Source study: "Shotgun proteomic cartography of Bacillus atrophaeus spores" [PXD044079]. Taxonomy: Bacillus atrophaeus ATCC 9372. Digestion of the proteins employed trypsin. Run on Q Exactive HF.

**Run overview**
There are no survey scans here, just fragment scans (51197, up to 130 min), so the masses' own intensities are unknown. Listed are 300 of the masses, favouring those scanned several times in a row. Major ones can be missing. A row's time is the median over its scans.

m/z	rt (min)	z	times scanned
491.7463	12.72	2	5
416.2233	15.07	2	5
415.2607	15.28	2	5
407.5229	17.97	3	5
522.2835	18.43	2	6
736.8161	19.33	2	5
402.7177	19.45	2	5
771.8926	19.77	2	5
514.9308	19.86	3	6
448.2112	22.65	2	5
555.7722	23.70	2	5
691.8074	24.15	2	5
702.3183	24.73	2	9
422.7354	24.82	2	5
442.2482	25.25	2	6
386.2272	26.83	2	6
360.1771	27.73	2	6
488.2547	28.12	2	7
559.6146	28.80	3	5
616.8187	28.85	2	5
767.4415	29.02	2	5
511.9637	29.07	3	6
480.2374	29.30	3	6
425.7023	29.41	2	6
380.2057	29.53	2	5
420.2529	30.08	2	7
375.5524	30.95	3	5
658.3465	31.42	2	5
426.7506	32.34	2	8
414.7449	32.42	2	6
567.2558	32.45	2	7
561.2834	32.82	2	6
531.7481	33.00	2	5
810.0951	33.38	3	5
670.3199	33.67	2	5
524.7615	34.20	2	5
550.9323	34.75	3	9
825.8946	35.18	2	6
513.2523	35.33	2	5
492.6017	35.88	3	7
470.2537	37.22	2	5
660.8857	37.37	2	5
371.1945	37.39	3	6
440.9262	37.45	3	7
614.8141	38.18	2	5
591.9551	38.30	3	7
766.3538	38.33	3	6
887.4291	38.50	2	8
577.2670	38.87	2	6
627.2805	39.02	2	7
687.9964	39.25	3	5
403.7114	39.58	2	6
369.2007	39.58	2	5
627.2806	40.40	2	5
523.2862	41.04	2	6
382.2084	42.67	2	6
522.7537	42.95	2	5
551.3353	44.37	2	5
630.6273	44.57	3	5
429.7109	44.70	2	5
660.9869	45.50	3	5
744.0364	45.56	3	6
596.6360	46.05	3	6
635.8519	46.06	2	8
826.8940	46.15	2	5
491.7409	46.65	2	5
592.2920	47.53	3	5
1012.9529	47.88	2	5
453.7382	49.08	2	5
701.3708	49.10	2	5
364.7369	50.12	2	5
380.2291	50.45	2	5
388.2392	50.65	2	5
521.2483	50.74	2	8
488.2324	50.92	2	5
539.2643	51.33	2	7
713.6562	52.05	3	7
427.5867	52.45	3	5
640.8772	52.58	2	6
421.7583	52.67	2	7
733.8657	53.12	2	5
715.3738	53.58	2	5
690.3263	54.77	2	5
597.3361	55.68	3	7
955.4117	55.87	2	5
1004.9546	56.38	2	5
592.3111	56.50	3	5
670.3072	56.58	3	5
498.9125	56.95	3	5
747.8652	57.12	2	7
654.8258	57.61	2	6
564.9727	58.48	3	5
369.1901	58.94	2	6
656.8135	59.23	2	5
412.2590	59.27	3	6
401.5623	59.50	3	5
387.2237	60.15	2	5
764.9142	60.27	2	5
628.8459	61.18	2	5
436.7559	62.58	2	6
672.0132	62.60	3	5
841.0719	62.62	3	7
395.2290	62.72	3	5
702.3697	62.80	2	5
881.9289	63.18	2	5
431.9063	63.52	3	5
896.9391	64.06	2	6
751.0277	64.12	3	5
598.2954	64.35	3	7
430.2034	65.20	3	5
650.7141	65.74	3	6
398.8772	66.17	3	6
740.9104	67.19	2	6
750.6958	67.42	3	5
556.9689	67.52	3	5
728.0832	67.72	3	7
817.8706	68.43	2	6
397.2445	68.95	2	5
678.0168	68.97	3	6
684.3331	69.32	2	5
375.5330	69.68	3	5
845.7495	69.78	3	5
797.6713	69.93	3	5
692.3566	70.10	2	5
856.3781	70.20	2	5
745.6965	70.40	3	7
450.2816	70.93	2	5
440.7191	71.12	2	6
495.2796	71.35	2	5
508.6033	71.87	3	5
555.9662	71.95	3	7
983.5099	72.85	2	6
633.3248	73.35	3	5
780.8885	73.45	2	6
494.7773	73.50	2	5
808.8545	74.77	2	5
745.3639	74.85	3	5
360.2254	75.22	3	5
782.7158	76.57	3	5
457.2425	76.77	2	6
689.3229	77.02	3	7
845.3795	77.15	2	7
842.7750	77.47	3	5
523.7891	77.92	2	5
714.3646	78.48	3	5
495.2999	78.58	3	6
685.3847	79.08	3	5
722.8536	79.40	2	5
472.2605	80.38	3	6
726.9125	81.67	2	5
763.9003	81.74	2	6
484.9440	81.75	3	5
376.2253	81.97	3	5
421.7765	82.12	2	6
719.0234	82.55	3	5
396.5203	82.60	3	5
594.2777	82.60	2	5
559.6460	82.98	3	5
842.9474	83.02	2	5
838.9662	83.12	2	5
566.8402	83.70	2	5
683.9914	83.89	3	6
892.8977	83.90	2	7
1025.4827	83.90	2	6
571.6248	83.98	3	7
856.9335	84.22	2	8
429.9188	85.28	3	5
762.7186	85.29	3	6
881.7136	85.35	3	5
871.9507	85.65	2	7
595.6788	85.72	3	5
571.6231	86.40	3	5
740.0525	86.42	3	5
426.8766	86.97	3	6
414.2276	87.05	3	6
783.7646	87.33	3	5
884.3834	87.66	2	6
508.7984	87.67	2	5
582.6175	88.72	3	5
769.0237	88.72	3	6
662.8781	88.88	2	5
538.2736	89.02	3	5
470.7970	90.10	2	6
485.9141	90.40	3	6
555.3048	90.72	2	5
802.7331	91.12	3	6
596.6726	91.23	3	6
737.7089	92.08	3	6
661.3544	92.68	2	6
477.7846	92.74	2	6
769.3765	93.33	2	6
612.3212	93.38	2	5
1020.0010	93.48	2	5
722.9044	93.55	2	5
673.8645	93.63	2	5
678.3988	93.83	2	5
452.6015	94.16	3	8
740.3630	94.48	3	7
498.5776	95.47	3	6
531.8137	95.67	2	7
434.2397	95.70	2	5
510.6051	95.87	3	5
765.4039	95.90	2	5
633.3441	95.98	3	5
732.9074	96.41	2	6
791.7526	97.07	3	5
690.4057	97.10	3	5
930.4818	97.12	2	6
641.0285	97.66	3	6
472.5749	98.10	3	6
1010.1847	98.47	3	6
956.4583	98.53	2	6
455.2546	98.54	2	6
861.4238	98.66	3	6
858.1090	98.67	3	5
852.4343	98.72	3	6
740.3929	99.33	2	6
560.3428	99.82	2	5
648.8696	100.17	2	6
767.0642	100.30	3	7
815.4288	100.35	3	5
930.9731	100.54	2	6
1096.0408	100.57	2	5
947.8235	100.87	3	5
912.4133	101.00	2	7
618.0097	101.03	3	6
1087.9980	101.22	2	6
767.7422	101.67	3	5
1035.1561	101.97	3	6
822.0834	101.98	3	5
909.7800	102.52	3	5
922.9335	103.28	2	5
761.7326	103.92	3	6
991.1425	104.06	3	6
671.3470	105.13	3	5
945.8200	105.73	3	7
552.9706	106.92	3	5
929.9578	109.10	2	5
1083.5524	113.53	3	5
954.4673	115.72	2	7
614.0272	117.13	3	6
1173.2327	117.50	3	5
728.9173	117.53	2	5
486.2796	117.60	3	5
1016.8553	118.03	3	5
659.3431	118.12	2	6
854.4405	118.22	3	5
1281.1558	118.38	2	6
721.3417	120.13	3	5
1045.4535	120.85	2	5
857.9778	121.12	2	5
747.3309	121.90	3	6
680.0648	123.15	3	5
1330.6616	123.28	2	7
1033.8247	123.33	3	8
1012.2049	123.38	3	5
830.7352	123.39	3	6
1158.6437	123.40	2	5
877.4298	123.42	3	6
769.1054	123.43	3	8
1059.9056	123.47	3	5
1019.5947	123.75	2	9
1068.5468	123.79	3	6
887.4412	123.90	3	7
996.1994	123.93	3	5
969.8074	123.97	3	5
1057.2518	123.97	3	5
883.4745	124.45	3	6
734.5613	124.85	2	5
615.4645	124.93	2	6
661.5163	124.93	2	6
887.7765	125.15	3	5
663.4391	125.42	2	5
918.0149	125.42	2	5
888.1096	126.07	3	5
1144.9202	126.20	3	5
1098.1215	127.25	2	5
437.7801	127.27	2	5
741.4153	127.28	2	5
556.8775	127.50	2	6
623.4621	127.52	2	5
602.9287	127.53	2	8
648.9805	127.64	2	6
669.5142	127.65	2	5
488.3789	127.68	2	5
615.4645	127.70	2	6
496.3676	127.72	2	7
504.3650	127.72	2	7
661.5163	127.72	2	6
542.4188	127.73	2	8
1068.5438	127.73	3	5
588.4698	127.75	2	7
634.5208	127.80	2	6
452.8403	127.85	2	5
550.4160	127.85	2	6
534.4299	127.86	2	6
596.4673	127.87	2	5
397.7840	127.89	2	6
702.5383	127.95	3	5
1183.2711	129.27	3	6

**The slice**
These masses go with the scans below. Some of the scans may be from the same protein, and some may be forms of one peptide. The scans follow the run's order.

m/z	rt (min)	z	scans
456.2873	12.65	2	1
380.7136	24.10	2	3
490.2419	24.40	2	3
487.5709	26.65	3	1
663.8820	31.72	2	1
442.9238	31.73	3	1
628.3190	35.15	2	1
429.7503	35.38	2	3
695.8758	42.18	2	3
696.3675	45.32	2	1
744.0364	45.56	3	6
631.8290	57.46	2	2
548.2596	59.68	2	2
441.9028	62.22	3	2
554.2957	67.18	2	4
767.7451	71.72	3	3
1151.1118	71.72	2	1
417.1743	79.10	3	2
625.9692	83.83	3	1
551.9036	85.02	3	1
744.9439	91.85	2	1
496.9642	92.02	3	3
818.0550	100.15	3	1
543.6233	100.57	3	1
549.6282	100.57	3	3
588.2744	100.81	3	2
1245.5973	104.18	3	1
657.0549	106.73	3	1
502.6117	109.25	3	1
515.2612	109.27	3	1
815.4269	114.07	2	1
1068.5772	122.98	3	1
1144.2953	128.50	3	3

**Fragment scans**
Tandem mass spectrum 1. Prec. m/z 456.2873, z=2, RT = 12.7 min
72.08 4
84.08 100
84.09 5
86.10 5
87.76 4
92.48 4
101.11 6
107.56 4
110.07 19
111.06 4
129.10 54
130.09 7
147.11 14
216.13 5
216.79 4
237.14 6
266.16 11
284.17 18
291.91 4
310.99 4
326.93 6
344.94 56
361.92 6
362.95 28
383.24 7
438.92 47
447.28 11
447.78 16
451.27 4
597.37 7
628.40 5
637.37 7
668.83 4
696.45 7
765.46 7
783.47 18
Peak assignments:
* 147.11 = y(1)
* 284.17 = y(2)
* 383.24 = y(3)
* 597.37 = y(5)
* 696.45 = y(6)
* 783.47 = y(7)
* 216.13 = b(2)
* 628.40 = b(6)
* 765.46 = b(7)
* 129.10 = y(1)-H2O
* 130.09 = y(1)-NH3
* 266.16 = y(2)-H2O
* 101.11 = a(1)
* 447.28 = precursor-H2O(2+)
* 447.78 = precursor-NH3(2+)
* 72.08 = imm V
* 84.08 = imm K-NH3
* 86.10 = imm L/I
* 110.07 = imm H
Likeliest peptide: KSVTLVHK, probability 99%
Protein: Isocitrate dehydrogenase [NADP] (BATR1942_12350, A0ABM5M049)

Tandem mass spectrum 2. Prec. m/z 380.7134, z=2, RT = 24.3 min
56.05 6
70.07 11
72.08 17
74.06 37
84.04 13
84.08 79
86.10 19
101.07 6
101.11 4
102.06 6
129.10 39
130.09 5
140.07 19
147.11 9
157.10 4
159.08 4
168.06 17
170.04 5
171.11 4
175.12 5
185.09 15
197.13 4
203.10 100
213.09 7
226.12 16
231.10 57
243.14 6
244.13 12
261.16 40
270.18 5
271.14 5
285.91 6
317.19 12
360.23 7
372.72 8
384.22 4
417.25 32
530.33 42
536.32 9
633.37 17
Peak assignments:
* 147.11 = y(1)
* 261.16 = y(2)
* 360.23 = y(3)
* 417.25 = y(4)
* 530.33 = y(5)
* 231.10 = b(2)
* 129.10 = y(1)-H2O
* 130.09 = y(1)-NH3
* 243.14 = y(2)-H2O
* 244.13 = y(2)-NH3
* 213.09 = b(2)-H2O
* 74.06 = a(1)
* 203.10 = a(2)
* 157.10 = int(GV)
* 171.11 = int(LG)
* 270.18 = int(LGV)
* 271.14 = int(GVN)
* 384.22 = int(LGVN)
* 72.08 = imm V
* 84.04 = imm E-H2O
* 84.08 = imm K-NH3
* 86.10 = imm L/I
* 101.11 = imm K
* 102.06 = imm E
Likeliest peptide: TELGVNK, probability 99%
Protein: Isocitrate dehydrogenase [NADP] (BATR1942_12350, A0ABM5M049)

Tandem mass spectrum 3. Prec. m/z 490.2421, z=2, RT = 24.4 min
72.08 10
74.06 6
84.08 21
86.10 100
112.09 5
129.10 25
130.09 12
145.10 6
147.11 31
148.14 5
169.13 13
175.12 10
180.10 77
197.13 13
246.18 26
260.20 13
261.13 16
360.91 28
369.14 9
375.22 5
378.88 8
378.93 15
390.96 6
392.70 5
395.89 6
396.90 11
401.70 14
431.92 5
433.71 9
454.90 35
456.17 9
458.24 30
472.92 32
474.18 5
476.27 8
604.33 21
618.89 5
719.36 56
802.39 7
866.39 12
Peak assignments:
* 147.11 = y(1)
* 246.18 = y(2)
* 375.22 = y(3)
* 476.27 = y(4)
* 604.33 = y(6)
* 719.36 = y(7)
* 866.39 = y(8)
* 261.13 = b(2)
* 129.10 = y(1)-H2O
* 130.09 = y(1)-NH3
* 802.39 = y(8)-CH4SO
* 197.13 = b(2)-CH4SO
* 458.24 = precursor-CH4SO(2+)
* 72.08 = imm V
* 74.06 = imm T
* 84.08 = imm K-NH3
* 86.10 = imm L/I
Likeliest peptide: LM[+15.9949]DGATEVK, probability 99%
Protein: Isocitrate dehydrogenase [NADP] (BATR1942_12350, A0ABM5M049)

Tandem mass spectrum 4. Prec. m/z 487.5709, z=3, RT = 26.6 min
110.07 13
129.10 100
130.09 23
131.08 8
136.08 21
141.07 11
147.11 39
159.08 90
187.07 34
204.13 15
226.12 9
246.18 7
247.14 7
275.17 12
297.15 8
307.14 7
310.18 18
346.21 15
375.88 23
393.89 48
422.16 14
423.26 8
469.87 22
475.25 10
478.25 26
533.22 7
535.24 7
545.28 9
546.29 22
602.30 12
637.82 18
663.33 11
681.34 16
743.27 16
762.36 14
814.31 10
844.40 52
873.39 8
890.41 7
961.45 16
Peak assignments:
* 147.11 = y(1)
* 204.13 = y(2)
* 275.17 = y(3)
* 346.21 = y(4)
* 475.25 = y(5)
* 546.29 = y(6)
* 762.36 = y(8)
* 890.41 = y(9)
* 961.45 = y(10)
* 545.28 = y(11)(2+)
* 602.30 = y(12)(2+)
* 637.82 = y(13)(2+)
* 187.07 = b(2)
* 129.10 = y(1)-H2O
* 130.09 = y(1)-NH3
* 873.39 = y(9)-NH3
* 681.34 = b(7)-H2O
* 159.08 = a(2)
Likeliest peptide: DAANKAQSEAEAAGK, probability 99%
Protein: Isocitrate dehydrogenase [NADP] (BATR1942_12350, A0ABM5M049)

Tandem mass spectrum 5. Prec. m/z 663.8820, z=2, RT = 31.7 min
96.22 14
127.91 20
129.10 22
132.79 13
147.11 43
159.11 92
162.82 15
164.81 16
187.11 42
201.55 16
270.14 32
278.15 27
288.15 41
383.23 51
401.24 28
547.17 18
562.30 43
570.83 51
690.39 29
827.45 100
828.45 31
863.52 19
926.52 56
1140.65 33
Peak assignments:
* 147.11 = y(1)
* 278.15 = y(2)
* 562.30 = y(5)
* 690.39 = y(6)
* 827.45 = y(7)
* 926.52 = y(8)
* 1140.65 = y(10)
* 570.83 = y(10)(2+)
* 187.11 = b(2)
* 288.15 = b(3)
* 401.24 = b(4)
* 383.23 = b(7)(2+)
* 129.10 = y(1)-H2O
* 270.14 = b(3)-H2O
* 159.11 = a(2)
Likeliest peptide: SVTLVHKGNIMK, probability 99%
Protein: Isocitrate dehydrogenase [NADP] (BATR1942_12350, A0ABM5M049)

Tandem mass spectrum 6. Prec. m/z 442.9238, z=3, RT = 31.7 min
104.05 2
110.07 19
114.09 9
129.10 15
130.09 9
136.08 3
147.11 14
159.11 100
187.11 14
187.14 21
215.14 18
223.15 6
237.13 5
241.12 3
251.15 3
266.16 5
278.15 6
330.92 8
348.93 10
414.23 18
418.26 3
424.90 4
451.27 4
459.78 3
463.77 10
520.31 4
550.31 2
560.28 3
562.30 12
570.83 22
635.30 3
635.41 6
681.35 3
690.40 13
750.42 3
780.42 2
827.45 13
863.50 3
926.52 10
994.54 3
The same neutral mass as scan 5, in a different charge state and at about the same time. The peaks in common include scan 5's b(2), y(1), y(2), y(5), y(6), y(7), y(8) and y(10)(2+).
Peak assignments:
* 147.11 = y(1)
* 278.15 = y(2)
* 562.30 = y(5)
* 690.40 = y(6)
* 827.45 = y(7)
* 414.23 = y(7)(2+)
* 926.52 = y(8)
* 463.77 = y(8)(2+)
* 520.31 = y(9)(2+)
* 570.83 = y(10)(2+)
* 187.11 = b(2)
* 129.10 = y(1)-H2O
* 130.09 = y(1)-NH3
* 159.11 = a(2)
* 187.14 = int(TL-CO)
* 215.14 = int(TL)
* 237.13 = int(VH)
* 266.16 = int(HK)
* 451.27 = int(TLVH)
* 104.05 = imm M
* 110.07 = imm H
Likeliest peptide: SVTLVHKGNIMK, probability 99%
Protein: Isocitrate dehydrogenase [NADP] (BATR1942_12350, A0ABM5M049)

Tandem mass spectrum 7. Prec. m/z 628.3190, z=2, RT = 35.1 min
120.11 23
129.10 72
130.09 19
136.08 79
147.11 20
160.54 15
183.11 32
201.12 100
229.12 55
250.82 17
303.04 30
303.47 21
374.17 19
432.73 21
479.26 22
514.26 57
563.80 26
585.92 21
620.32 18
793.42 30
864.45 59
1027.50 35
Peak assignments:
* 147.11 = y(1)
* 479.26 = y(4)
* 793.42 = y(7)
* 864.45 = y(8)
* 432.73 = y(8)(2+)
* 1027.50 = y(9)
* 514.26 = y(9)(2+)
* 563.80 = y(10)(2+)
* 229.12 = b(2)
* 129.10 = y(1)-H2O
* 130.09 = y(1)-NH3
* 374.17 = b(3)-H2O
* 201.12 = a(2)
* 136.08 = imm Y
Likeliest peptide: EVYAGEKAFNK, probability 99%
Protein: Isocitrate dehydrogenase [NADP] (BATR1942_12350, A0ABM5M049)

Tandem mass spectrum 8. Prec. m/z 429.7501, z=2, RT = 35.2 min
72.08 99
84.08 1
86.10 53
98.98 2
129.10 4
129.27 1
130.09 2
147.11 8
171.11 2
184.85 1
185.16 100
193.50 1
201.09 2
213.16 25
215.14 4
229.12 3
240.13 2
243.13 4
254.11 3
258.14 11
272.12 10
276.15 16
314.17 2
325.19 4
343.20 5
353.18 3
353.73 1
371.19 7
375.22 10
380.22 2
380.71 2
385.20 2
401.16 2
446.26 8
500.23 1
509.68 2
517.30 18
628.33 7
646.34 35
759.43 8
Peak assignments:
* 147.11 = y(1)
* 276.15 = y(2)
* 375.22 = y(3)
* 446.26 = y(4)
* 517.30 = y(5)
* 646.34 = y(6)
* 759.43 = y(7)
* 380.22 = y(7)(2+)
* 213.16 = b(2)
* 129.10 = y(1)-H2O
* 130.09 = y(1)-NH3
* 258.14 = y(2)-H2O
* 628.33 = y(6)-H2O
* 185.16 = a(2)
* 171.11 = int(AV)
* 201.09 = int(EA)
* 215.14 = int(LE-CO)
* 229.12 = int(VE)
* 243.13 = int(LE)
* 254.11 = int(EAA-H2O)
* 272.12 = int(EAA)
* 314.17 = int(LEA)
* 371.19 = int(EAAV)
* 72.08 = imm V
* 84.08 = imm K-NH3
* 86.10 = imm L/I
Likeliest peptide: VLEAAVEK, probability 99%
Protein: Isocitrate dehydrogenase [NADP] (BATR1942_12350, A0ABM5M049)

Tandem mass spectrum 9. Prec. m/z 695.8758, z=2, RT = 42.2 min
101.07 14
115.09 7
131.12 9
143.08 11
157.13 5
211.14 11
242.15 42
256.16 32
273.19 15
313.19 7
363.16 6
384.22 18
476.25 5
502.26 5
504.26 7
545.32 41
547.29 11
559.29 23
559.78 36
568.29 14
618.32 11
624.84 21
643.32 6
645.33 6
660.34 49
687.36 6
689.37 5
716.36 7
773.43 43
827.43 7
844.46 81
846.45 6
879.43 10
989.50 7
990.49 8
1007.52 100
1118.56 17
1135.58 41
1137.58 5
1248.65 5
Peak assignments:
* 545.32 = y(4)
* 660.34 = y(5)
* 773.43 = y(6)
* 844.46 = y(7)
* 1007.52 = y(8)
* 504.26 = y(8)(2+)
* 1135.58 = y(9)
* 568.29 = y(9)(2+)
* 624.84 = y(10)(2+)
* 143.08 = b(2)
* 256.16 = b(3)
* 384.22 = b(4)
* 547.29 = b(5)
* 618.32 = b(6)
* 643.32 = y(5)-NH3
* 827.43 = y(7)-NH3
* 1118.56 = y(9)-NH3
* 559.29 = y(9)-H2O(2+)
* 559.78 = y(9)-NH3(2+)
* 115.09 = a(2)
* 687.36 = precursor-NH3(2+)
* 242.15 = int(IQ)
* 313.19 = int(AIQ)
* 363.16 = int(QYA)
* 476.25 = int(AIQY)
* 101.07 = imm Q
Likeliest peptide: AAIQYAIDQNRK, probability 99%
Protein: Isocitrate dehydrogenase [NADP] (BATR1942_12350, A0ABM5M049)

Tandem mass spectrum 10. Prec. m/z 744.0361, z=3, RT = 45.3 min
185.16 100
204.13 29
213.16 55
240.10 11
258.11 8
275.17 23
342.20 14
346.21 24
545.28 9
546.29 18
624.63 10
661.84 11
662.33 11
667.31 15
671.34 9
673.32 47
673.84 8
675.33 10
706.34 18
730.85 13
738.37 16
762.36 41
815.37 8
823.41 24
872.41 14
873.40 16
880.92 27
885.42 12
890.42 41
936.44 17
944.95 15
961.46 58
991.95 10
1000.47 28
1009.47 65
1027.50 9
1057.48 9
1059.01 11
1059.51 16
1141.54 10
Relative to scan 4, this peptide measures about 769.40 Da heavier. Shared peaks include that scan's y(2), y(3), y(4), y(6), y(8), y(9), y(10) and y(11)(2+).
Peak assignments:
* 204.13 = y(2)
* 275.17 = y(3)
* 346.21 = y(4)
* 546.29 = y(6)
* 675.33 = y(7)
* 762.36 = y(8)
* 890.42 = y(9)
* 961.46 = y(10)
* 545.28 = y(11)(2+)
* 730.85 = y(15)(2+)
* 823.41 = y(17)(2+)
* 880.92 = y(18)(2+)
* 944.95 = y(19)(2+)
* 1009.47 = y(20)(2+)
* 1059.01 = y(21)(2+)
* 706.34 = y(21)(3+)
* 213.16 = b(2)
* 342.20 = b(3)
* 885.42 = b(8)
* 1027.50 = b(10)
* 1141.54 = b(11)
* 872.41 = y(9)-H2O
* 873.40 = y(9)-NH3
* 936.44 = y(19)-NH3(2+)
* 1000.47 = y(20)-H2O(2+)
* 661.84 = b(13)-H2O(2+)
* 662.33 = b(13)-NH3(2+)
* 185.16 = a(2)
* 738.37 = precursor-NH3(3+)
* 240.10 = int(EQ-H2O)
* 258.11 = int(EQ)
* 1059.51 = y(21)(2+) iso1
Likeliest peptide: IVEQDGKDAANKAQSEAEAAGK, probability 99%
Protein: Isocitrate dehydrogenase [NADP] (BATR1942_12350, A0ABM5M049)

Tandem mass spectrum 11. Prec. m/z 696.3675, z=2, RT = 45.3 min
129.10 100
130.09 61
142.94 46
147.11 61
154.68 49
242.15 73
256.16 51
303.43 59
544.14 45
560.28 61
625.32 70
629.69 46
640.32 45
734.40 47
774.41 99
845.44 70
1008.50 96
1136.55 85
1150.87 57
Peak assignments:
* 147.11 = y(1)
* 774.41 = y(6)
* 845.44 = y(7)
* 1008.50 = y(8)
* 1136.55 = y(9)
* 625.32 = y(10)(2+)
* 256.16 = b(3)
* 129.10 = y(1)-H2O
* 130.09 = y(1)-NH3
* 560.28 = y(9)-NH3(2+)
* 242.15 = int(IQ)
Likeliest peptide: AAIQYAIDQN[+0.9840]RK, probability 40% / AAIQYAIDQ[+0.9840]NRK, probability 40% / AAIQYAIDQNR[+0.9840]K, probability 15%
The site of the modification is ambiguous.
Protein: Isocitrate dehydrogenase [NADP] (BATR1942_12350, A0ABM5M049)

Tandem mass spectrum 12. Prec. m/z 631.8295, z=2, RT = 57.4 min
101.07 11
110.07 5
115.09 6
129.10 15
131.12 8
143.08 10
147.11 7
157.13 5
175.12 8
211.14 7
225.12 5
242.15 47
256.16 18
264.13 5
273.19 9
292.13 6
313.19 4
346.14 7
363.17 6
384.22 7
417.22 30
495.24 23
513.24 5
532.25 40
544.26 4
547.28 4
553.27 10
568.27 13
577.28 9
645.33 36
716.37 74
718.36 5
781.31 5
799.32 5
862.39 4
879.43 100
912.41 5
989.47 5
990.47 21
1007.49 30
Against scan 9, this peptide measures about 128.09 Da lighter. The peaks in common include scan 9's b(2), b(3), b(4) and b(5). Moved by the same mass: scan 9's y(4) to 417.22 (y(3) here), y(5) to 532.25 (y(4) here), y(6) to 645.33 (y(5) here), y(7) to 716.37 (y(6) here), y(8) to 879.43 (y(7) here).
Peak assignments:
* 175.12 = y(1)
* 417.22 = y(3)
* 532.25 = y(4)
* 645.33 = y(5)
* 716.37 = y(6)
* 879.43 = y(7)
* 1007.49 = y(8)
* 143.08 = b(2)
* 256.16 = b(3)
* 384.22 = b(4)
* 547.28 = b(5)
* 989.47 = y(8)-H2O
* 990.47 = y(8)-NH3
* 495.24 = y(8)-H2O(2+)
* 115.09 = a(2)
* 242.15 = int(IQ)
* 264.13 = int(QY-CO)
* 292.13 = int(QY)
* 313.19 = int(AIQ)
* 363.17 = int(QYA)
* 101.07 = imm Q
Likeliest peptide: AAIQYAIDQNR, probability 99%
Protein: Isocitrate dehydrogenase [NADP] (BATR1942_12350, A0ABM5M049)

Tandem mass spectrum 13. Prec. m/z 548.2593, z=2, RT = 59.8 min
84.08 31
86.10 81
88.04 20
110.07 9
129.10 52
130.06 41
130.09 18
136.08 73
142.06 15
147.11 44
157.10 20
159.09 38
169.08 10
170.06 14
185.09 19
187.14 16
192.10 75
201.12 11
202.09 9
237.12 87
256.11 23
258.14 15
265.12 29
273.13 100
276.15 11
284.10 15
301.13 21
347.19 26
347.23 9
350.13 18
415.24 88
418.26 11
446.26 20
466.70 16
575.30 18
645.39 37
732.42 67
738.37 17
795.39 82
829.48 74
Peak assignments:
* 147.11 = y(1)
* 276.15 = y(2)
* 347.19 = y(3)
* 446.26 = y(4)
* 575.30 = y(5)
* 738.37 = y(6)
* 795.39 = y(7)
* 301.13 = b(2)
* 129.10 = y(1)-H2O
* 130.09 = y(1)-NH3
* 258.14 = y(2)-H2O
* 284.10 = b(2)-NH3
* 273.13 = a(2)
* 350.13 = int(GYE)
* 84.08 = imm K-NH3
* 136.08 = imm Y
* 159.09 = imm W
Likeliest peptide: NWGYEVAEK, probability 99%
Protein: Isocitrate dehydrogenase [NADP] (BATR1942_12350, A0ABM5M049)

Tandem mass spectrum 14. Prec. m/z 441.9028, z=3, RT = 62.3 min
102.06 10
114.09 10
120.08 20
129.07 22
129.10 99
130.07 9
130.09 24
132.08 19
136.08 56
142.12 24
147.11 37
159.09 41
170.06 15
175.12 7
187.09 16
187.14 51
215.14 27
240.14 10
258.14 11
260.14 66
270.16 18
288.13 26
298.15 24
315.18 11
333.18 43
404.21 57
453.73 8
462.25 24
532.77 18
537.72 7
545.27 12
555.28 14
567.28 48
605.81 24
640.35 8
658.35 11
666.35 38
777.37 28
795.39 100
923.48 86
Peak assignments:
* 147.11 = y(1)
* 333.18 = y(3)
* 404.21 = y(4)
* 567.28 = y(5)
* 666.35 = y(6)
* 795.39 = y(7)
* 923.48 = y(8)
* 462.25 = y(8)(2+)
* 555.28 = y(9)(2+)
* 605.81 = y(10)(2+)
* 215.14 = b(2)
* 658.35 = b(5)
* 129.10 = y(1)-H2O
* 130.09 = y(1)-NH3
* 258.14 = y(2)-H2O
* 777.37 = y(7)-H2O
* 453.73 = y(8)-NH3(2+)
* 640.35 = b(5)-H2O
* 187.14 = a(2)
* 129.07 = int(AG)
* 260.14 = int(TW-CO)
* 288.13 = int(TW)
* 315.18 = int(WK)
* 545.27 = int(TWKE)
* 102.06 = imm E
* 136.08 = imm Y
* 159.09 = imm W
Likeliest peptide: ITWKEVYAGEK, probability 99%
Protein: Isocitrate dehydrogenase [NADP] (BATR1942_12350, A0ABM5M049)

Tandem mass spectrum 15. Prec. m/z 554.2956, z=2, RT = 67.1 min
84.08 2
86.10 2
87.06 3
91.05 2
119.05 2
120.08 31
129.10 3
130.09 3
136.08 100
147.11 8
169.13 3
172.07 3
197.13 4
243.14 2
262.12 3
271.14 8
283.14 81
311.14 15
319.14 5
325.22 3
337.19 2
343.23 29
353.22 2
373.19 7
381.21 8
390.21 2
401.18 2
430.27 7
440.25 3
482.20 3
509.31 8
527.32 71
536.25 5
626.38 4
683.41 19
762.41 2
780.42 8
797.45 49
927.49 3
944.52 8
Peak assignments:
* 147.11 = y(1)
* 343.23 = y(3)
* 430.27 = y(4)
* 527.32 = y(5)
* 626.38 = y(6)
* 683.41 = y(7)
* 797.45 = y(8)
* 944.52 = y(9)
* 311.14 = b(2)
* 482.20 = b(4)
* 129.10 = y(1)-H2O
* 130.09 = y(1)-NH3
* 325.22 = y(3)-H2O
* 509.31 = y(5)-H2O
* 780.42 = y(8)-NH3
* 927.49 = y(9)-NH3
* 283.14 = a(2)
* 169.13 = int(VP-CO)
* 172.07 = int(NG)
* 197.13 = int(VP)
* 262.12 = int(FN)
* 271.14 = int(NGV)
* 319.14 = int(FNG)
* 381.21 = int(VPSP)
* 84.08 = imm K-NH3
* 87.06 = imm N
* 120.08 = imm F
* 136.08 = imm Y
Likeliest peptide: YFNGVPSPVK, probability 99%
Protein: Isocitrate dehydrogenase [NADP] (BATR1942_12350, A0ABM5M049)

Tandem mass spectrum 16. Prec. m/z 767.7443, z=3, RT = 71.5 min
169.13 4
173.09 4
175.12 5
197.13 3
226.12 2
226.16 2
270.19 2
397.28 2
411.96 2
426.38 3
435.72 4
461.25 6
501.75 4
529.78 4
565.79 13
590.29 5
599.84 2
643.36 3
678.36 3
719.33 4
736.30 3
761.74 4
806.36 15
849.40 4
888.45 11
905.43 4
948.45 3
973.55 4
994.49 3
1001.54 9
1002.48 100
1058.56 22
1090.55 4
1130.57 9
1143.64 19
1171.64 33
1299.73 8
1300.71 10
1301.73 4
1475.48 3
Peak assignments:
* 175.12 = y(1)
* 461.25 = y(4)
* 590.29 = y(5)
* 719.33 = y(6)
* 806.36 = y(7)
* 905.43 = y(8)
* 1002.48 = y(9)
* 501.75 = y(9)(2+)
* 1130.57 = y(10)
* 565.79 = y(10)(2+)
* 270.19 = b(2)
* 643.36 = b(5)
* 888.45 = b(8)
* 1001.54 = b(9)
* 1058.56 = b(10)
* 529.78 = b(10)(2+)
* 1171.64 = b(11)
* 1299.73 = b(12)
* 435.72 = b(8)-H2O(2+)
* 973.55 = a(9)
* 1143.64 = a(11)
* 761.74 = precursor-H2O(3+)
* 169.13 = int(PV-CO)
* 197.13 = int(PV)
Likeliest peptide: IRFPETSGIGIKPVSEEGTQR, probability 99%
Protein: Isocitrate dehydrogenase [NADP] (BATR1942_12350, A0ABM5M049)

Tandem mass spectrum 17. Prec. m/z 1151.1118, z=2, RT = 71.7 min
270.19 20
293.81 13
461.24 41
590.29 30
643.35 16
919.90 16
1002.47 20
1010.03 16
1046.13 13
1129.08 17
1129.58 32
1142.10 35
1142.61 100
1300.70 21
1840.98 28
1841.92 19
The same neutral mass as scan 16, in a different charge state and at about the same time. Shared peaks include scan 16's b(2), b(5), y(4), y(5) and y(9).
Peak assignments:
* 461.24 = y(4)
* 590.29 = y(5)
* 1002.47 = y(9)
* 1300.70 = y(12)
* 270.19 = b(2)
* 643.35 = b(5)
* 1840.98 = b(17)
* 1142.10 = precursor-H2O(2+)
* 1142.61 = precursor-NH3(2+)
Likeliest peptide: IRFPETSGIGIKPVSEEGTQR, probability 90%
Protein: Isocitrate dehydrogenase [NADP] (BATR1942_12350, A0ABM5M049)

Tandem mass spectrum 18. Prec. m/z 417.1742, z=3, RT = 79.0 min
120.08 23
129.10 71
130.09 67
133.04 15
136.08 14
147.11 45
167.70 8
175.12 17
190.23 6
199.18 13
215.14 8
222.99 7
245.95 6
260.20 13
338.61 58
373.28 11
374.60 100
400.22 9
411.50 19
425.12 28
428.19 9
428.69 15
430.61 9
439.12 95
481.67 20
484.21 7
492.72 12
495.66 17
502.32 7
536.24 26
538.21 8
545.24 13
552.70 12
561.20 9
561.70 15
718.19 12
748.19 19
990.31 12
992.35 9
Peak assignments:
* 147.11 = y(1)
* 260.20 = y(2)
* 373.28 = y(3)
* 502.32 = y(4)
* 545.24 = y(9)(2+)
* 748.19 = b(6)
* 990.31 = b(8)
* 129.10 = y(1)-H2O
* 130.09 = y(1)-NH3
* 492.72 = y(8)-H2O(2+)
* 536.24 = y(9)-H2O(2+)
* 133.04 = a(1)
* 411.50 = precursor-NH3(3+)
* 120.08 = imm F
Likeliest peptide: C[+57.0215]SEFADELIK with a calcium ion in place of two protons (+37.947 Da); the site is not settled, probability 90%
Protein: Isocitrate dehydrogenase [NADP] (BATR1942_12350, A0ABM5M049)

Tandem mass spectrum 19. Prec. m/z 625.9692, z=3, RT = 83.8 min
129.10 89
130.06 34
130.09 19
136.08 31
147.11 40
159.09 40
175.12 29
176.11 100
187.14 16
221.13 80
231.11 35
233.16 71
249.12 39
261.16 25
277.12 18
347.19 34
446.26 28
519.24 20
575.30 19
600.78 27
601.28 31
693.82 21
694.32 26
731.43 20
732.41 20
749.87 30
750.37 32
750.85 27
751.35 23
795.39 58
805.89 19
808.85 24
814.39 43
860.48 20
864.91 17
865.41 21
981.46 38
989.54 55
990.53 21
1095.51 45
Relative to scan 13, the neutral mass is about 780.38 Da heavier. Recurring here: that scan's y(1), y(3), y(4), y(5) and y(7).
Peak assignments:
* 147.11 = y(1)
* 347.19 = y(3)
* 446.26 = y(4)
* 575.30 = y(5)
* 795.39 = y(7)
* 981.46 = y(8)
* 1095.51 = y(9)
* 749.87 = y(13)(2+)
* 814.39 = y(14)(2+)
* 864.91 = y(15)(2+)
* 249.12 = b(2)
* 129.10 = y(1)-H2O
* 130.09 = y(1)-NH3
* 805.89 = y(14)-NH3(2+)
* 231.11 = b(2)-H2O
* 221.13 = a(2)
* 136.08 = imm Y
* 159.09 = imm W
* 750.37 = y(13)(2+) iso1
* 865.41 = y(15)(2+) iso1
Likeliest peptide: FTEGAFKNWGYEVAEK, probability 99%
Protein: Isocitrate dehydrogenase [NADP] (BATR1942_12350, A0ABM5M049)

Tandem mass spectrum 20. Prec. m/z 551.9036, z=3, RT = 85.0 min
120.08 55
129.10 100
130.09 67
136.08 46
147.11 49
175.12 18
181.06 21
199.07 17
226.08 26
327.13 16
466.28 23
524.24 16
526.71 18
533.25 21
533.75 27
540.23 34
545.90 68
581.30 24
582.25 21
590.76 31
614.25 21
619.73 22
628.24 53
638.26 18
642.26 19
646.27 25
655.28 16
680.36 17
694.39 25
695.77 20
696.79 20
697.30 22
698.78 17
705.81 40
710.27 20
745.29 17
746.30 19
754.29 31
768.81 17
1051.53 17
Peak assignments:
* 147.11 = y(1)
* 680.36 = y(6)
* 590.76 = y(10)(2+)
* 655.28 = y(11)(2+)
* 705.81 = y(12)(2+)
* 129.10 = y(1)-H2O
* 130.09 = y(1)-NH3
* 582.25 = y(10)-NH3(2+)
* 646.27 = y(11)-H2O(2+)
* 697.30 = y(12)-NH3(2+)
* 226.08 = b(2)-H2O
* 327.13 = b(3)-H2O
* 545.90 = precursor-H2O(3+)
* 136.08 = imm Y
Likeliest peptide: ENTEDIYAGIEYAK, carrying a calcium ion in place of two protons (+37.947 Da) at an undetermined site, probability 40%
Protein: Isocitrate dehydrogenase [NADP] (BATR1942_12350, A0ABM5M049), if the peptide is right

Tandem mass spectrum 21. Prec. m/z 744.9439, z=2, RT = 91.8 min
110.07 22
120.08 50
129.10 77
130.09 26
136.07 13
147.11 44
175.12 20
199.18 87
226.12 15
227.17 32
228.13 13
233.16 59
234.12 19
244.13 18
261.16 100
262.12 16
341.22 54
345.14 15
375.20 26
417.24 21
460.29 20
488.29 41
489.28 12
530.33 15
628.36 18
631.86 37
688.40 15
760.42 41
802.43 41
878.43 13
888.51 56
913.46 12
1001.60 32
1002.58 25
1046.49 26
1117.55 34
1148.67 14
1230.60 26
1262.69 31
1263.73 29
Against scan 2, this peptide measures about 728.46 Da heavier. Recurring here: that scan's y(1), y(2), y(4) and y(5).
Peak assignments:
* 147.11 = y(1)
* 261.16 = y(2)
* 417.24 = y(4)
* 530.33 = y(5)
* 760.42 = y(7)
* 888.51 = y(8)
* 1001.60 = y(9)
* 1148.67 = y(10)
* 1262.69 = y(11)
* 631.86 = y(11)(2+)
* 688.40 = y(12)(2+)
* 227.17 = b(2)
* 341.22 = b(3)
* 488.29 = b(4)
* 129.10 = y(1)-H2O
* 130.09 = y(1)-NH3
* 244.13 = y(2)-NH3
* 199.18 = a(2)
* 460.29 = a(4)
* 228.13 = int(IN)
* 234.12 = int(NF-CO)
* 262.12 = int(NF)
* 375.20 = int(INF)
* 120.08 = imm F
Likeliest peptide: LINFLKTELGVNK, probability 99%
Protein: Isocitrate dehydrogenase [NADP] (BATR1942_12350, A0ABM5M049)

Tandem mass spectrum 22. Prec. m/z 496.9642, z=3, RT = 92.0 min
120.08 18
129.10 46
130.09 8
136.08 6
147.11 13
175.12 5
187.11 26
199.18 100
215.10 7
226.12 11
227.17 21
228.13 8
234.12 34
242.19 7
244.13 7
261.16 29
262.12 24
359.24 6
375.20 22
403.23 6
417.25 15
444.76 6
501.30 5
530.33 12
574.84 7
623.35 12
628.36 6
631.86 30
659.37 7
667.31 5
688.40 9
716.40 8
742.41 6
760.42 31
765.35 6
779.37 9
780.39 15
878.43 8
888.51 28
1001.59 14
The same neutral mass as scan 21, in a different charge state and at about the same time. The peaks in common include that scan's y(2), y(4), y(5), y(7), y(8), y(9), y(11)(2+) and y(12)(2+).
Peak assignments:
* 147.11 = y(1)
* 261.16 = y(2)
* 417.25 = y(4)
* 530.33 = y(5)
* 659.37 = y(6)
* 760.42 = y(7)
* 888.51 = y(8)
* 444.76 = y(8)(2+)
* 1001.59 = y(9)
* 501.30 = y(9)(2+)
* 574.84 = y(10)(2+)
* 631.86 = y(11)(2+)
* 688.40 = y(12)(2+)
* 227.17 = b(2)
* 129.10 = y(1)-H2O
* 130.09 = y(1)-NH3
* 244.13 = y(2)-NH3
* 742.41 = y(7)-H2O
* 623.35 = y(11)-NH3(2+)
* 199.18 = a(2)
* 228.13 = int(IN)
* 234.12 = int(NF-CO)
* 242.19 = int(LK)
* 262.12 = int(NF)
* 375.20 = int(INF)
* 120.08 = imm F
Likeliest peptide: LINFLKTELGVNK, probability 99%
Protein: Isocitrate dehydrogenase [NADP] (BATR1942_12350, A0ABM5M049)

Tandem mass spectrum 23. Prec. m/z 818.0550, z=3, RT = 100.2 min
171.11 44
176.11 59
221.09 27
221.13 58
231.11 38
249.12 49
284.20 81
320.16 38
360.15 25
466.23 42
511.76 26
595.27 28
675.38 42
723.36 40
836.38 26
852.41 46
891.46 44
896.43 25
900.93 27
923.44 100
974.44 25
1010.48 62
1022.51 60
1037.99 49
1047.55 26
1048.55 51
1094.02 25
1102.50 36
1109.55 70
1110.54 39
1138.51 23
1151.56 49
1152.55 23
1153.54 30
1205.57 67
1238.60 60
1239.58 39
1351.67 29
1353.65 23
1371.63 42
Against scan 19, the neutral mass is about 576.26 Da heavier. Shared peaks include scan 19's b(2). Moved by the same mass: scan 19's y(1) to 723.36 (y(6) here), y(3) to 923.44 (y(8) here), y(4) to 1022.51 (y(9) here), y(5) to 1151.56 (y(10) here), y(7) to 1371.63 (y(12) here).
Peak assignments:
* 466.23 = y(4)
* 595.27 = y(5)
* 723.36 = y(6)
* 852.41 = y(7)
* 923.44 = y(8)
* 1022.51 = y(9)
* 511.76 = y(9)(2+)
* 1151.56 = y(10)
* 1371.63 = y(12)
* 836.38 = y(14)(2+)
* 1037.99 = y(18)(2+)
* 1102.50 = y(19)(2+)
* 249.12 = b(2)
* 1153.54 = b(20)(2+)
* 1353.65 = y(12)-H2O
* 1094.02 = y(19)-NH3(2+)
* 231.11 = b(2)-H2O
* 360.15 = b(3)-H2O
* 221.13 = a(2)
* 171.11 = int(VA)
* 221.09 = int(GY)
Likeliest peptide: FTEGAFKNWGYEVAEKEFGDK, probability 99%
Protein: Isocitrate dehydrogenase [NADP] (BATR1942_12350, A0ABM5M049)

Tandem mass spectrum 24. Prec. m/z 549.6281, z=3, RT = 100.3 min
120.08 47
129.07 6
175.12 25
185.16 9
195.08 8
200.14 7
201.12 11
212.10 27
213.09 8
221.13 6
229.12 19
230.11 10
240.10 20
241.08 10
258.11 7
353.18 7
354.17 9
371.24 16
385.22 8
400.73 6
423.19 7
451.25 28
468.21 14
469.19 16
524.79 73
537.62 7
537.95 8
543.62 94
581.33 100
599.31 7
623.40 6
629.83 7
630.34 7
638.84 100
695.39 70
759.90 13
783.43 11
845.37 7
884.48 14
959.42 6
Peak assignments:
* 175.12 = y(1)
* 371.24 = y(3)
* 400.73 = y(6)(2+)
* 451.25 = y(7)(2+)
* 524.79 = y(8)(2+)
* 581.33 = y(9)(2+)
* 638.84 = y(10)(2+)
* 695.39 = y(11)(2+)
* 759.90 = y(12)(2+)
* 258.11 = b(2)
* 623.40 = y(5)-NH3
* 783.43 = y(6)-NH3
* 884.48 = y(7)-NH3
* 629.83 = y(10)-H2O(2+)
* 630.34 = y(10)-NH3(2+)
* 240.10 = b(2)-H2O
* 241.08 = b(2)-NH3
* 353.18 = b(3)-H2O
* 354.17 = b(3)-NH3
* 468.21 = b(4)-H2O
* 469.19 = b(4)-NH3
* 230.11 = a(2)
* 543.62 = precursor-H2O(3+)
* 201.12 = int(LD-CO)
* 229.12 = int(LD)
* 120.08 = imm F
Likeliest peptide: QELDLFTC[+57.0215]LRPVR, probability 99%
Protein: Isocitrate dehydrogenase [NADP] (BATR1942_12350, A0ABM5M049)

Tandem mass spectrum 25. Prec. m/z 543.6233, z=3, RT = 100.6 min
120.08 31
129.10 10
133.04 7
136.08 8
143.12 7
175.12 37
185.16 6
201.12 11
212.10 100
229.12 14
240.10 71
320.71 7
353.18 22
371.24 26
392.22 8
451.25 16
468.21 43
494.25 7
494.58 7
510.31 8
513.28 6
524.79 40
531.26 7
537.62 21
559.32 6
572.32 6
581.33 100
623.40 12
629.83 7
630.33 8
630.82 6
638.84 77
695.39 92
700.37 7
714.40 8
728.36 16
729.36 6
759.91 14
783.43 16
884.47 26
Relative to scan 24, this peptide measures about 18.01 Da lighter. Shared peaks include scan 24's y(1), y(3), y(7)(2+), y(8)(2+), y(9)(2+), y(10)(2+) and y(11)(2+). Moved by the same mass: scan 24's b(2) to 240.10.
Peak assignments:
* 175.12 = y(1)
* 371.24 = y(3)
* 320.71 = y(5)(2+)
* 451.25 = y(7)(2+)
* 524.79 = y(8)(2+)
* 581.33 = y(9)(2+)
* 638.84 = y(10)(2+)
* 695.39 = y(11)(2+)
* 240.10 = b(2)
* 353.18 = b(3)
* 468.21 = b(4)
* 728.36 = b(6)
* 510.31 = y(4)-NH3
* 623.40 = y(5)-NH3
* 783.43 = y(6)-NH3
* 392.22 = y(6)-NH3(2+)
* 884.47 = y(7)-NH3
* 630.33 = y(10)-NH3(2+)
* 212.10 = a(2)
* 537.62 = precursor-H2O(3+)
* 201.12 = int(LD-CO)
* 229.12 = int(LD)
* 120.08 = imm F
* 133.04 = imm C(cam)
Likeliest peptide: QE[-18.0106]LDLFTC[+57.0215]LRPVR, probability 70%
Protein: Isocitrate dehydrogenase [NADP] (BATR1942_12350, A0ABM5M049), if the peptide is right

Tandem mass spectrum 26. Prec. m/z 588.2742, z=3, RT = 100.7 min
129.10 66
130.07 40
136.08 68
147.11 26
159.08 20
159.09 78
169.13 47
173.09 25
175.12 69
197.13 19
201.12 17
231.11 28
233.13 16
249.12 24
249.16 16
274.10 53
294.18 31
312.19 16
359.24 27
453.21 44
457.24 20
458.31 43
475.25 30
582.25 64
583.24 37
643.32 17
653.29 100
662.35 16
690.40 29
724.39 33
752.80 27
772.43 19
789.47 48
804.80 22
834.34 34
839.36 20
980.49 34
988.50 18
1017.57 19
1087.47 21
Peak assignments:
* 175.12 = y(1)
* 453.21 = y(3)
* 582.25 = y(4)
* 653.29 = y(5)
* 839.36 = y(6)
* 1087.47 = y(8)
* 249.12 = a(2)
* 136.08 = imm Y
* 159.09 = imm W
Likeliest peptide: EFGDKVFTWAEYDR, probability 90%
Protein: Isocitrate dehydrogenase [NADP] (BATR1942_12350, A0ABM5M049)

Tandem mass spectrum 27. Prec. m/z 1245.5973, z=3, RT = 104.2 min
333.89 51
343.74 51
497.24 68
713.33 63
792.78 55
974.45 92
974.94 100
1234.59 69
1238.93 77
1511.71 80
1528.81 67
Peak assignments:
* 497.24 = b(4)
* 713.33 = b(6)
* 974.45 = b(16)(2+)
* 1238.93 = precursor-H2O(3+)
Likeliest peptide: RPQDTDMVIFRENTEDIYAGIEYAKGSEEVEK with an M+2 precursor, probability 55%
Protein: Isocitrate dehydrogenase [NADP] (BATR1942_12350, A0ABM5M049), if the peptide is right

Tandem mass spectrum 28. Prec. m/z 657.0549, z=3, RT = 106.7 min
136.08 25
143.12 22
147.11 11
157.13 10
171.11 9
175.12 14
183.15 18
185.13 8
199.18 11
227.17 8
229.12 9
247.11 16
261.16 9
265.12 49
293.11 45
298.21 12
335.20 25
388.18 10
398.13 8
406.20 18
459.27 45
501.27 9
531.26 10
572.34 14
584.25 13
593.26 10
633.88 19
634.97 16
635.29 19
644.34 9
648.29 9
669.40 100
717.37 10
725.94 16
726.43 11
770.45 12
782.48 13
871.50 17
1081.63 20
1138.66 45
Peak assignments:
* 175.12 = y(1)
* 459.27 = y(5)
* 572.34 = y(6)
* 669.40 = y(7)
* 335.20 = y(7)(2+)
* 770.45 = y(8)
* 871.50 = y(9)
* 1081.63 = y(11)
* 1138.66 = y(12)
* 633.88 = y(13)(2+)
* 725.94 = y(15)(2+)
* 782.48 = y(16)(2+)
* 293.11 = b(2)
* 406.20 = b(3)
* 388.18 = b(3)-H2O
* 501.27 = b(4)-H2O
* 265.12 = a(2)
* 143.12 = int(IG-CO)
* 157.13 = int(IA-CO)
* 171.11 = int(IG)
* 185.13 = int(IA)
* 199.18 = int(LI-CO)
* 227.17 = int(LI)
* 298.21 = int(LIA)
* 136.08 = imm Y
Likeliest peptide: EYLIAIKGPLTTPIGGGIR, probability 99%
Protein: Isocitrate dehydrogenase [NADP] (BATR1942_12350, A0ABM5M049)

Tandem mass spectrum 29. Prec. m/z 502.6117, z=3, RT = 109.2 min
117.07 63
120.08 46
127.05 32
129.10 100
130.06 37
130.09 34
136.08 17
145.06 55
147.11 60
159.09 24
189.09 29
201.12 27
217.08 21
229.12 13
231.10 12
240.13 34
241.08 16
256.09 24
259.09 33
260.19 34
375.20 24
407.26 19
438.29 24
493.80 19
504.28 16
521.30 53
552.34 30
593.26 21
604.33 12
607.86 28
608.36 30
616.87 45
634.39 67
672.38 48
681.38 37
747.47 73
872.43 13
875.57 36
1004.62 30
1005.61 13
Peak assignments:
* 147.11 = y(1)
* 260.19 = y(2)
* 407.26 = y(3)
* 521.30 = y(4)
* 634.39 = y(5)
* 747.47 = y(6)
* 875.57 = y(7)
* 438.29 = y(7)(2+)
* 1004.62 = y(8)
* 552.34 = y(9)(2+)
* 616.87 = y(10)(2+)
* 681.38 = y(11)(2+)
* 145.06 = b(2)
* 872.43 = b(8)
* 129.10 = y(1)-H2O
* 130.09 = y(1)-NH3
* 504.28 = y(4)-NH3
* 493.80 = y(8)-H2O(2+)
* 607.86 = y(10)-H2O(2+)
* 672.38 = y(11)-H2O(2+)
* 127.05 = b(2)-H2O
* 256.09 = b(3)-H2O
* 117.07 = a(2)
* 189.09 = int(SE-CO)
* 201.12 = int(EV-CO)
* 217.08 = int(SE)
* 229.12 = int(EV)
* 231.10 = int(EE-CO)
* 241.08 = int(EE-H2O)
* 259.09 = int(EE)
* 375.20 = int(INF)
* 120.08 = imm F
* 608.36 = y(10)-H2O(2+) iso1
Likeliest peptide: GSEEVEKLINFLK, probability 99%
Protein: Isocitrate dehydrogenase [NADP] (BATR1942_12350, A0ABM5M049)

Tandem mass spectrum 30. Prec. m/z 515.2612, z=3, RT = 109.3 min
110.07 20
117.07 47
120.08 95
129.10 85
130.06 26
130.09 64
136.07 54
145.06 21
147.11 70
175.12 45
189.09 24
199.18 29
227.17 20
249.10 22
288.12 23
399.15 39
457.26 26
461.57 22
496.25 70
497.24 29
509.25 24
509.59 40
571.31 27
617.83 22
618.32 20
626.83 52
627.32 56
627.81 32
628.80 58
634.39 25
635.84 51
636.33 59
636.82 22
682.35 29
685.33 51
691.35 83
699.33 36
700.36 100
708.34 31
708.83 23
Relative to scan 29, this peptide measures about 37.95 Da heavier. The peaks in common include that scan's b(2), y(1) and y(5). Shifted by that mass, divided by the ion's charge: that scan's y(9)(2+) to 571.31, y(10)(2+) to 635.84, y(11)(2+) to 700.36.
Peak assignments:
* 147.11 = y(1)
* 634.39 = y(5)
* 571.31 = y(9)(2+)
* 635.84 = y(10)(2+)
* 700.36 = y(11)(2+)
* 496.25 = y(12)(3+)
* 145.06 = b(2)
* 399.15 = b(7)(2+)
* 699.33 = b(12)(2+)
* 129.10 = y(1)-H2O
* 130.09 = y(1)-NH3
* 626.83 = y(10)-H2O(2+)
* 627.32 = y(10)-NH3(2+)
* 691.35 = y(11)-H2O(2+)
* 117.07 = a(2)
* 509.25 = precursor-H2O(3+)
* 509.59 = precursor-NH3(3+)
* 199.18 = int(LI-CO)
* 227.17 = int(LI)
* 120.08 = imm F
Likeliest peptide: GSEEVEKLINFLK + a calcium ion in place of two protons (+37.947 Da) (site open), probability 90%
Protein: Isocitrate dehydrogenase [NADP] (BATR1942_12350, A0ABM5M049)

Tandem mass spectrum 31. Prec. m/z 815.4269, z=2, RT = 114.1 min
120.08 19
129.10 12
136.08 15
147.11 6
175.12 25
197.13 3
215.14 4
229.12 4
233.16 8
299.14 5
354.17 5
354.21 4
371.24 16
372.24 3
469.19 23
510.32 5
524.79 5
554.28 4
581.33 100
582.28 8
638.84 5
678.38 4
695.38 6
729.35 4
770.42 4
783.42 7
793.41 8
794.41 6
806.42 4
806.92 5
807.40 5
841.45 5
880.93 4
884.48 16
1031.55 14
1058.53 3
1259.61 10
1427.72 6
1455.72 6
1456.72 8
Compared with scan 24, the neutral mass is about 17.02 Da lighter. Recurring here: that scan's y(1), y(3), y(8)(2+), y(9)(2+), y(10)(2+) and y(11)(2+).
Peak assignments:
* 175.12 = y(1)
* 371.24 = y(3)
* 524.79 = y(8)(2+)
* 581.33 = y(9)(2+)
* 638.84 = y(10)(2+)
* 695.38 = y(11)(2+)
* 354.17 = b(3)
* 469.19 = b(4)
* 582.28 = b(5)
* 729.35 = b(6)
* 1259.61 = b(10)
* 1455.72 = b(12)
* 354.21 = y(3)-NH3
* 510.32 = y(4)-NH3
* 783.42 = y(6)-NH3
* 884.48 = y(7)-NH3
* 1031.55 = y(8)-NH3
* 554.28 = a(5)
* 806.42 = precursor-H2O(2+)
* 197.13 = int(PV)
* 229.12 = int(LD)
* 120.08 = imm F
* 1456.72 = b(12) iso1
Likeliest peptide: [-17.0265]-QELDLFTC[+57.0215]LRPVR, probability 99%
Protein: Isocitrate dehydrogenase [NADP] (BATR1942_12350, A0ABM5M049)

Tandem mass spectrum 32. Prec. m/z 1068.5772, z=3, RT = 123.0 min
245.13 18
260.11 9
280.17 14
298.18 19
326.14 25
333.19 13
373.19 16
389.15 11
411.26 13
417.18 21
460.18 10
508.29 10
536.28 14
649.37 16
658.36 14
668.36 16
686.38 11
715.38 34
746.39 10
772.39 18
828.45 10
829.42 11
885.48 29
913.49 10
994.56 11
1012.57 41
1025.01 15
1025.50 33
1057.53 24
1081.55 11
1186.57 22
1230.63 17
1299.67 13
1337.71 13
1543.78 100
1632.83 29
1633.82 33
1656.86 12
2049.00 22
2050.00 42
Peak assignments:
* 333.19 = y(2)
* 658.36 = y(5)
* 715.38 = y(6)
* 885.48 = y(8)
* 1057.53 = y(10)
* 1186.57 = y(11)
* 1299.67 = y(12)
* 1543.78 = y(14)
* 772.39 = y(14)(2+)
* 1656.86 = y(15)
* 686.38 = b(7)
* 913.49 = b(9)
* 1012.57 = b(10)
* 1337.71 = b(13)
* 668.36 = b(7)-H2O
* 994.56 = b(10)-H2O
* 245.13 = int(PF)
* 326.14 = int(PNN)
* 536.28 = int(PNNPI)
* 649.37 = int(PNNPII)
Likeliest peptide: ITVTDGVLNVPNNPIIPFIEGDGIGPDIWK, probability 90%
Protein: Isocitrate dehydrogenase [NADP] (BATR1942_12350, A0ABM5M049)

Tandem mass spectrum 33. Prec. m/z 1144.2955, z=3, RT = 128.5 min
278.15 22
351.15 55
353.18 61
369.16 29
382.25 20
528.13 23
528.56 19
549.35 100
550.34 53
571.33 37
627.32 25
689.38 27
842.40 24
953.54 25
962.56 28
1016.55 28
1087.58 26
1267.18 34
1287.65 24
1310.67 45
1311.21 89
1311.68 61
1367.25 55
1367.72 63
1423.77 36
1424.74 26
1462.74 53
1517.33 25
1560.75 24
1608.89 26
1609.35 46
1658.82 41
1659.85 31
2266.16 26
Peak assignments:
* 689.38 = y(6)
* 1016.55 = y(9)
* 1087.58 = y(10)
* 1287.65 = y(12)
* 1658.82 = y(15)
* 1267.18 = y(23)(2+)
* 1310.67 = y(24)(2+)
* 1367.25 = y(25)(2+)
* 1423.77 = y(26)(2+)
* 1608.89 = y(30)(2+)
Likeliest peptide: VNPSSVLLSGVLLLEHLGWQEAADLVVQSVEK with an M+1 precursor, probability 90%
Protein: Isocitrate dehydrogenase [NADP] (BATR1942_12350, A0ABM5M049)

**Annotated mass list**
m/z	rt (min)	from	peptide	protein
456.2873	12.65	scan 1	KSVTLVHK	Isocitrate dehydrogenase [NADP] (A0ABM5M049)
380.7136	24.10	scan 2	TELGVNK	Isocitrate dehydrogenase [NADP] (A0ABM5M049)
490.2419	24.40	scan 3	LM[+15.9949]DGATEVK	Isocitrate dehydrogenase [NADP] (A0ABM5M049)
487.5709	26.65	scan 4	DAANKAQSEAEAAGK	Isocitrate dehydrogenase [NADP] (A0ABM5M049)
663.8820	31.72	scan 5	SVTLVHKGNIMK	Isocitrate dehydrogenase [NADP] (A0ABM5M049)
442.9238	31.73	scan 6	SVTLVHKGNIMK	Isocitrate dehydrogenase [NADP] (A0ABM5M049)
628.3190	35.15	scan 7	EVYAGEKAFNK	Isocitrate dehydrogenase [NADP] (A0ABM5M049)
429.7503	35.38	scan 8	VLEAAVEK	Isocitrate dehydrogenase [NADP] (A0ABM5M049)
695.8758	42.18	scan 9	AAIQYAIDQNRK	Isocitrate dehydrogenase [NADP] (A0ABM5M049)
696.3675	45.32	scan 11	AAIQYAIDQN[+0.9840]RK (site uncertain)	Isocitrate dehydrogenase [NADP] (A0ABM5M049)
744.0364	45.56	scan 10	IVEQDGKDAANKAQSEAEAAGK	Isocitrate dehydrogenase [NADP] (A0ABM5M049)
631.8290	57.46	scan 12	AAIQYAIDQNR	Isocitrate dehydrogenase [NADP] (A0ABM5M049)
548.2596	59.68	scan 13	NWGYEVAEK	Isocitrate dehydrogenase [NADP] (A0ABM5M049)
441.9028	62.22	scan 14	ITWKEVYAGEK	Isocitrate dehydrogenase [NADP] (A0ABM5M049)
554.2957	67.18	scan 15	YFNGVPSPVK	Isocitrate dehydrogenase [NADP] (A0ABM5M049)
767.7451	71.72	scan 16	IRFPETSGIGIKPVSEEGTQR	Isocitrate dehydrogenase [NADP] (A0ABM5M049)
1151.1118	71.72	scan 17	IRFPETSGIGIKPVSEEGTQR	Isocitrate dehydrogenase [NADP] (A0ABM5M049)
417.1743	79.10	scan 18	C[+57.0215]SEFADELIK and a calcium ion in place of two protons (+37.947 Da), position not fixed by the fragments	Isocitrate dehydrogenase [NADP] (A0ABM5M049)
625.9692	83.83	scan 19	FTEGAFKNWGYEVAEK	Isocitrate dehydrogenase [NADP] (A0ABM5M049)
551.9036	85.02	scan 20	ENTEDIYAGIEYAK plus a calcium ion in place of two protons (+37.947 Da), site not determined (only a guess)	Isocitrate dehydrogenase [NADP] (A0ABM5M049), if the peptide is right
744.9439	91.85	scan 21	LINFLKTELGVNK	Isocitrate dehydrogenase [NADP] (A0ABM5M049)
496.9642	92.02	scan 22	LINFLKTELGVNK	Isocitrate dehydrogenase [NADP] (A0ABM5M049)
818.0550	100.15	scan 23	FTEGAFKNWGYEVAEKEFGDK	Isocitrate dehydrogenase [NADP] (A0ABM5M049)
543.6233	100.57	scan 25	QE[-18.0106]LDLFTC[+57.0215]LRPVR (uncertain)	Isocitrate dehydrogenase [NADP] (A0ABM5M049), if the peptide is right
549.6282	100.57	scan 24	QELDLFTC[+57.0215]LRPVR	Isocitrate dehydrogenase [NADP] (A0ABM5M049)
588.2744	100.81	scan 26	EFGDKVFTWAEYDR	Isocitrate dehydrogenase [NADP] (A0ABM5M049)
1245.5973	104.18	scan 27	RPQDTDMVIFRENTEDIYAGIEYAKGSEEVEK with an M+2 precursor (uncertain)	Isocitrate dehydrogenase [NADP] (A0ABM5M049), if the peptide is right
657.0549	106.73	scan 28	EYLIAIKGPLTTPIGGGIR	Isocitrate dehydrogenase [NADP] (A0ABM5M049)
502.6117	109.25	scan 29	GSEEVEKLINFLK	Isocitrate dehydrogenase [NADP] (A0ABM5M049)
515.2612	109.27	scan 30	GSEEVEKLINFLK plus a calcium ion in place of two protons (+37.947 Da), site not determined	Isocitrate dehydrogenase [NADP] (A0ABM5M049)
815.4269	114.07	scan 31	[-17.0265]-QELDLFTC[+57.0215]LRPVR	Isocitrate dehydrogenase [NADP] (A0ABM5M049)
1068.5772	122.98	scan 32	ITVTDGVLNVPNNPIIPFIEGDGIGPDIWK	Isocitrate dehydrogenase [NADP] (A0ABM5M049)
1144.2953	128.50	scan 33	VNPSSVLLSGVLLLEHLGWQEAADLVVQSVEK with an M+1 precursor	Isocitrate dehydrogenase [NADP] (A0ABM5M049)

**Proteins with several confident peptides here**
- Scans 1, 2, 3, 4, 5, 6, 7, 8, 9, 10, 11, 12, 13, 14, 15, 16, 17, 18, 19, 21, 22, 23, 24, 26, 28, 29, 30, 31, 32 and 33: 24 peptides of Isocitrate dehydrogenase [NADP] (BATR1942_12350, A0ABM5M049). These scans cover residues 7-36, 41-48, 56-70, 85-103, 111-133, 159-199, 203-278, 357-388 and 402-420 of its 423 residues. Scans 20, 25 and 27 may belong here too.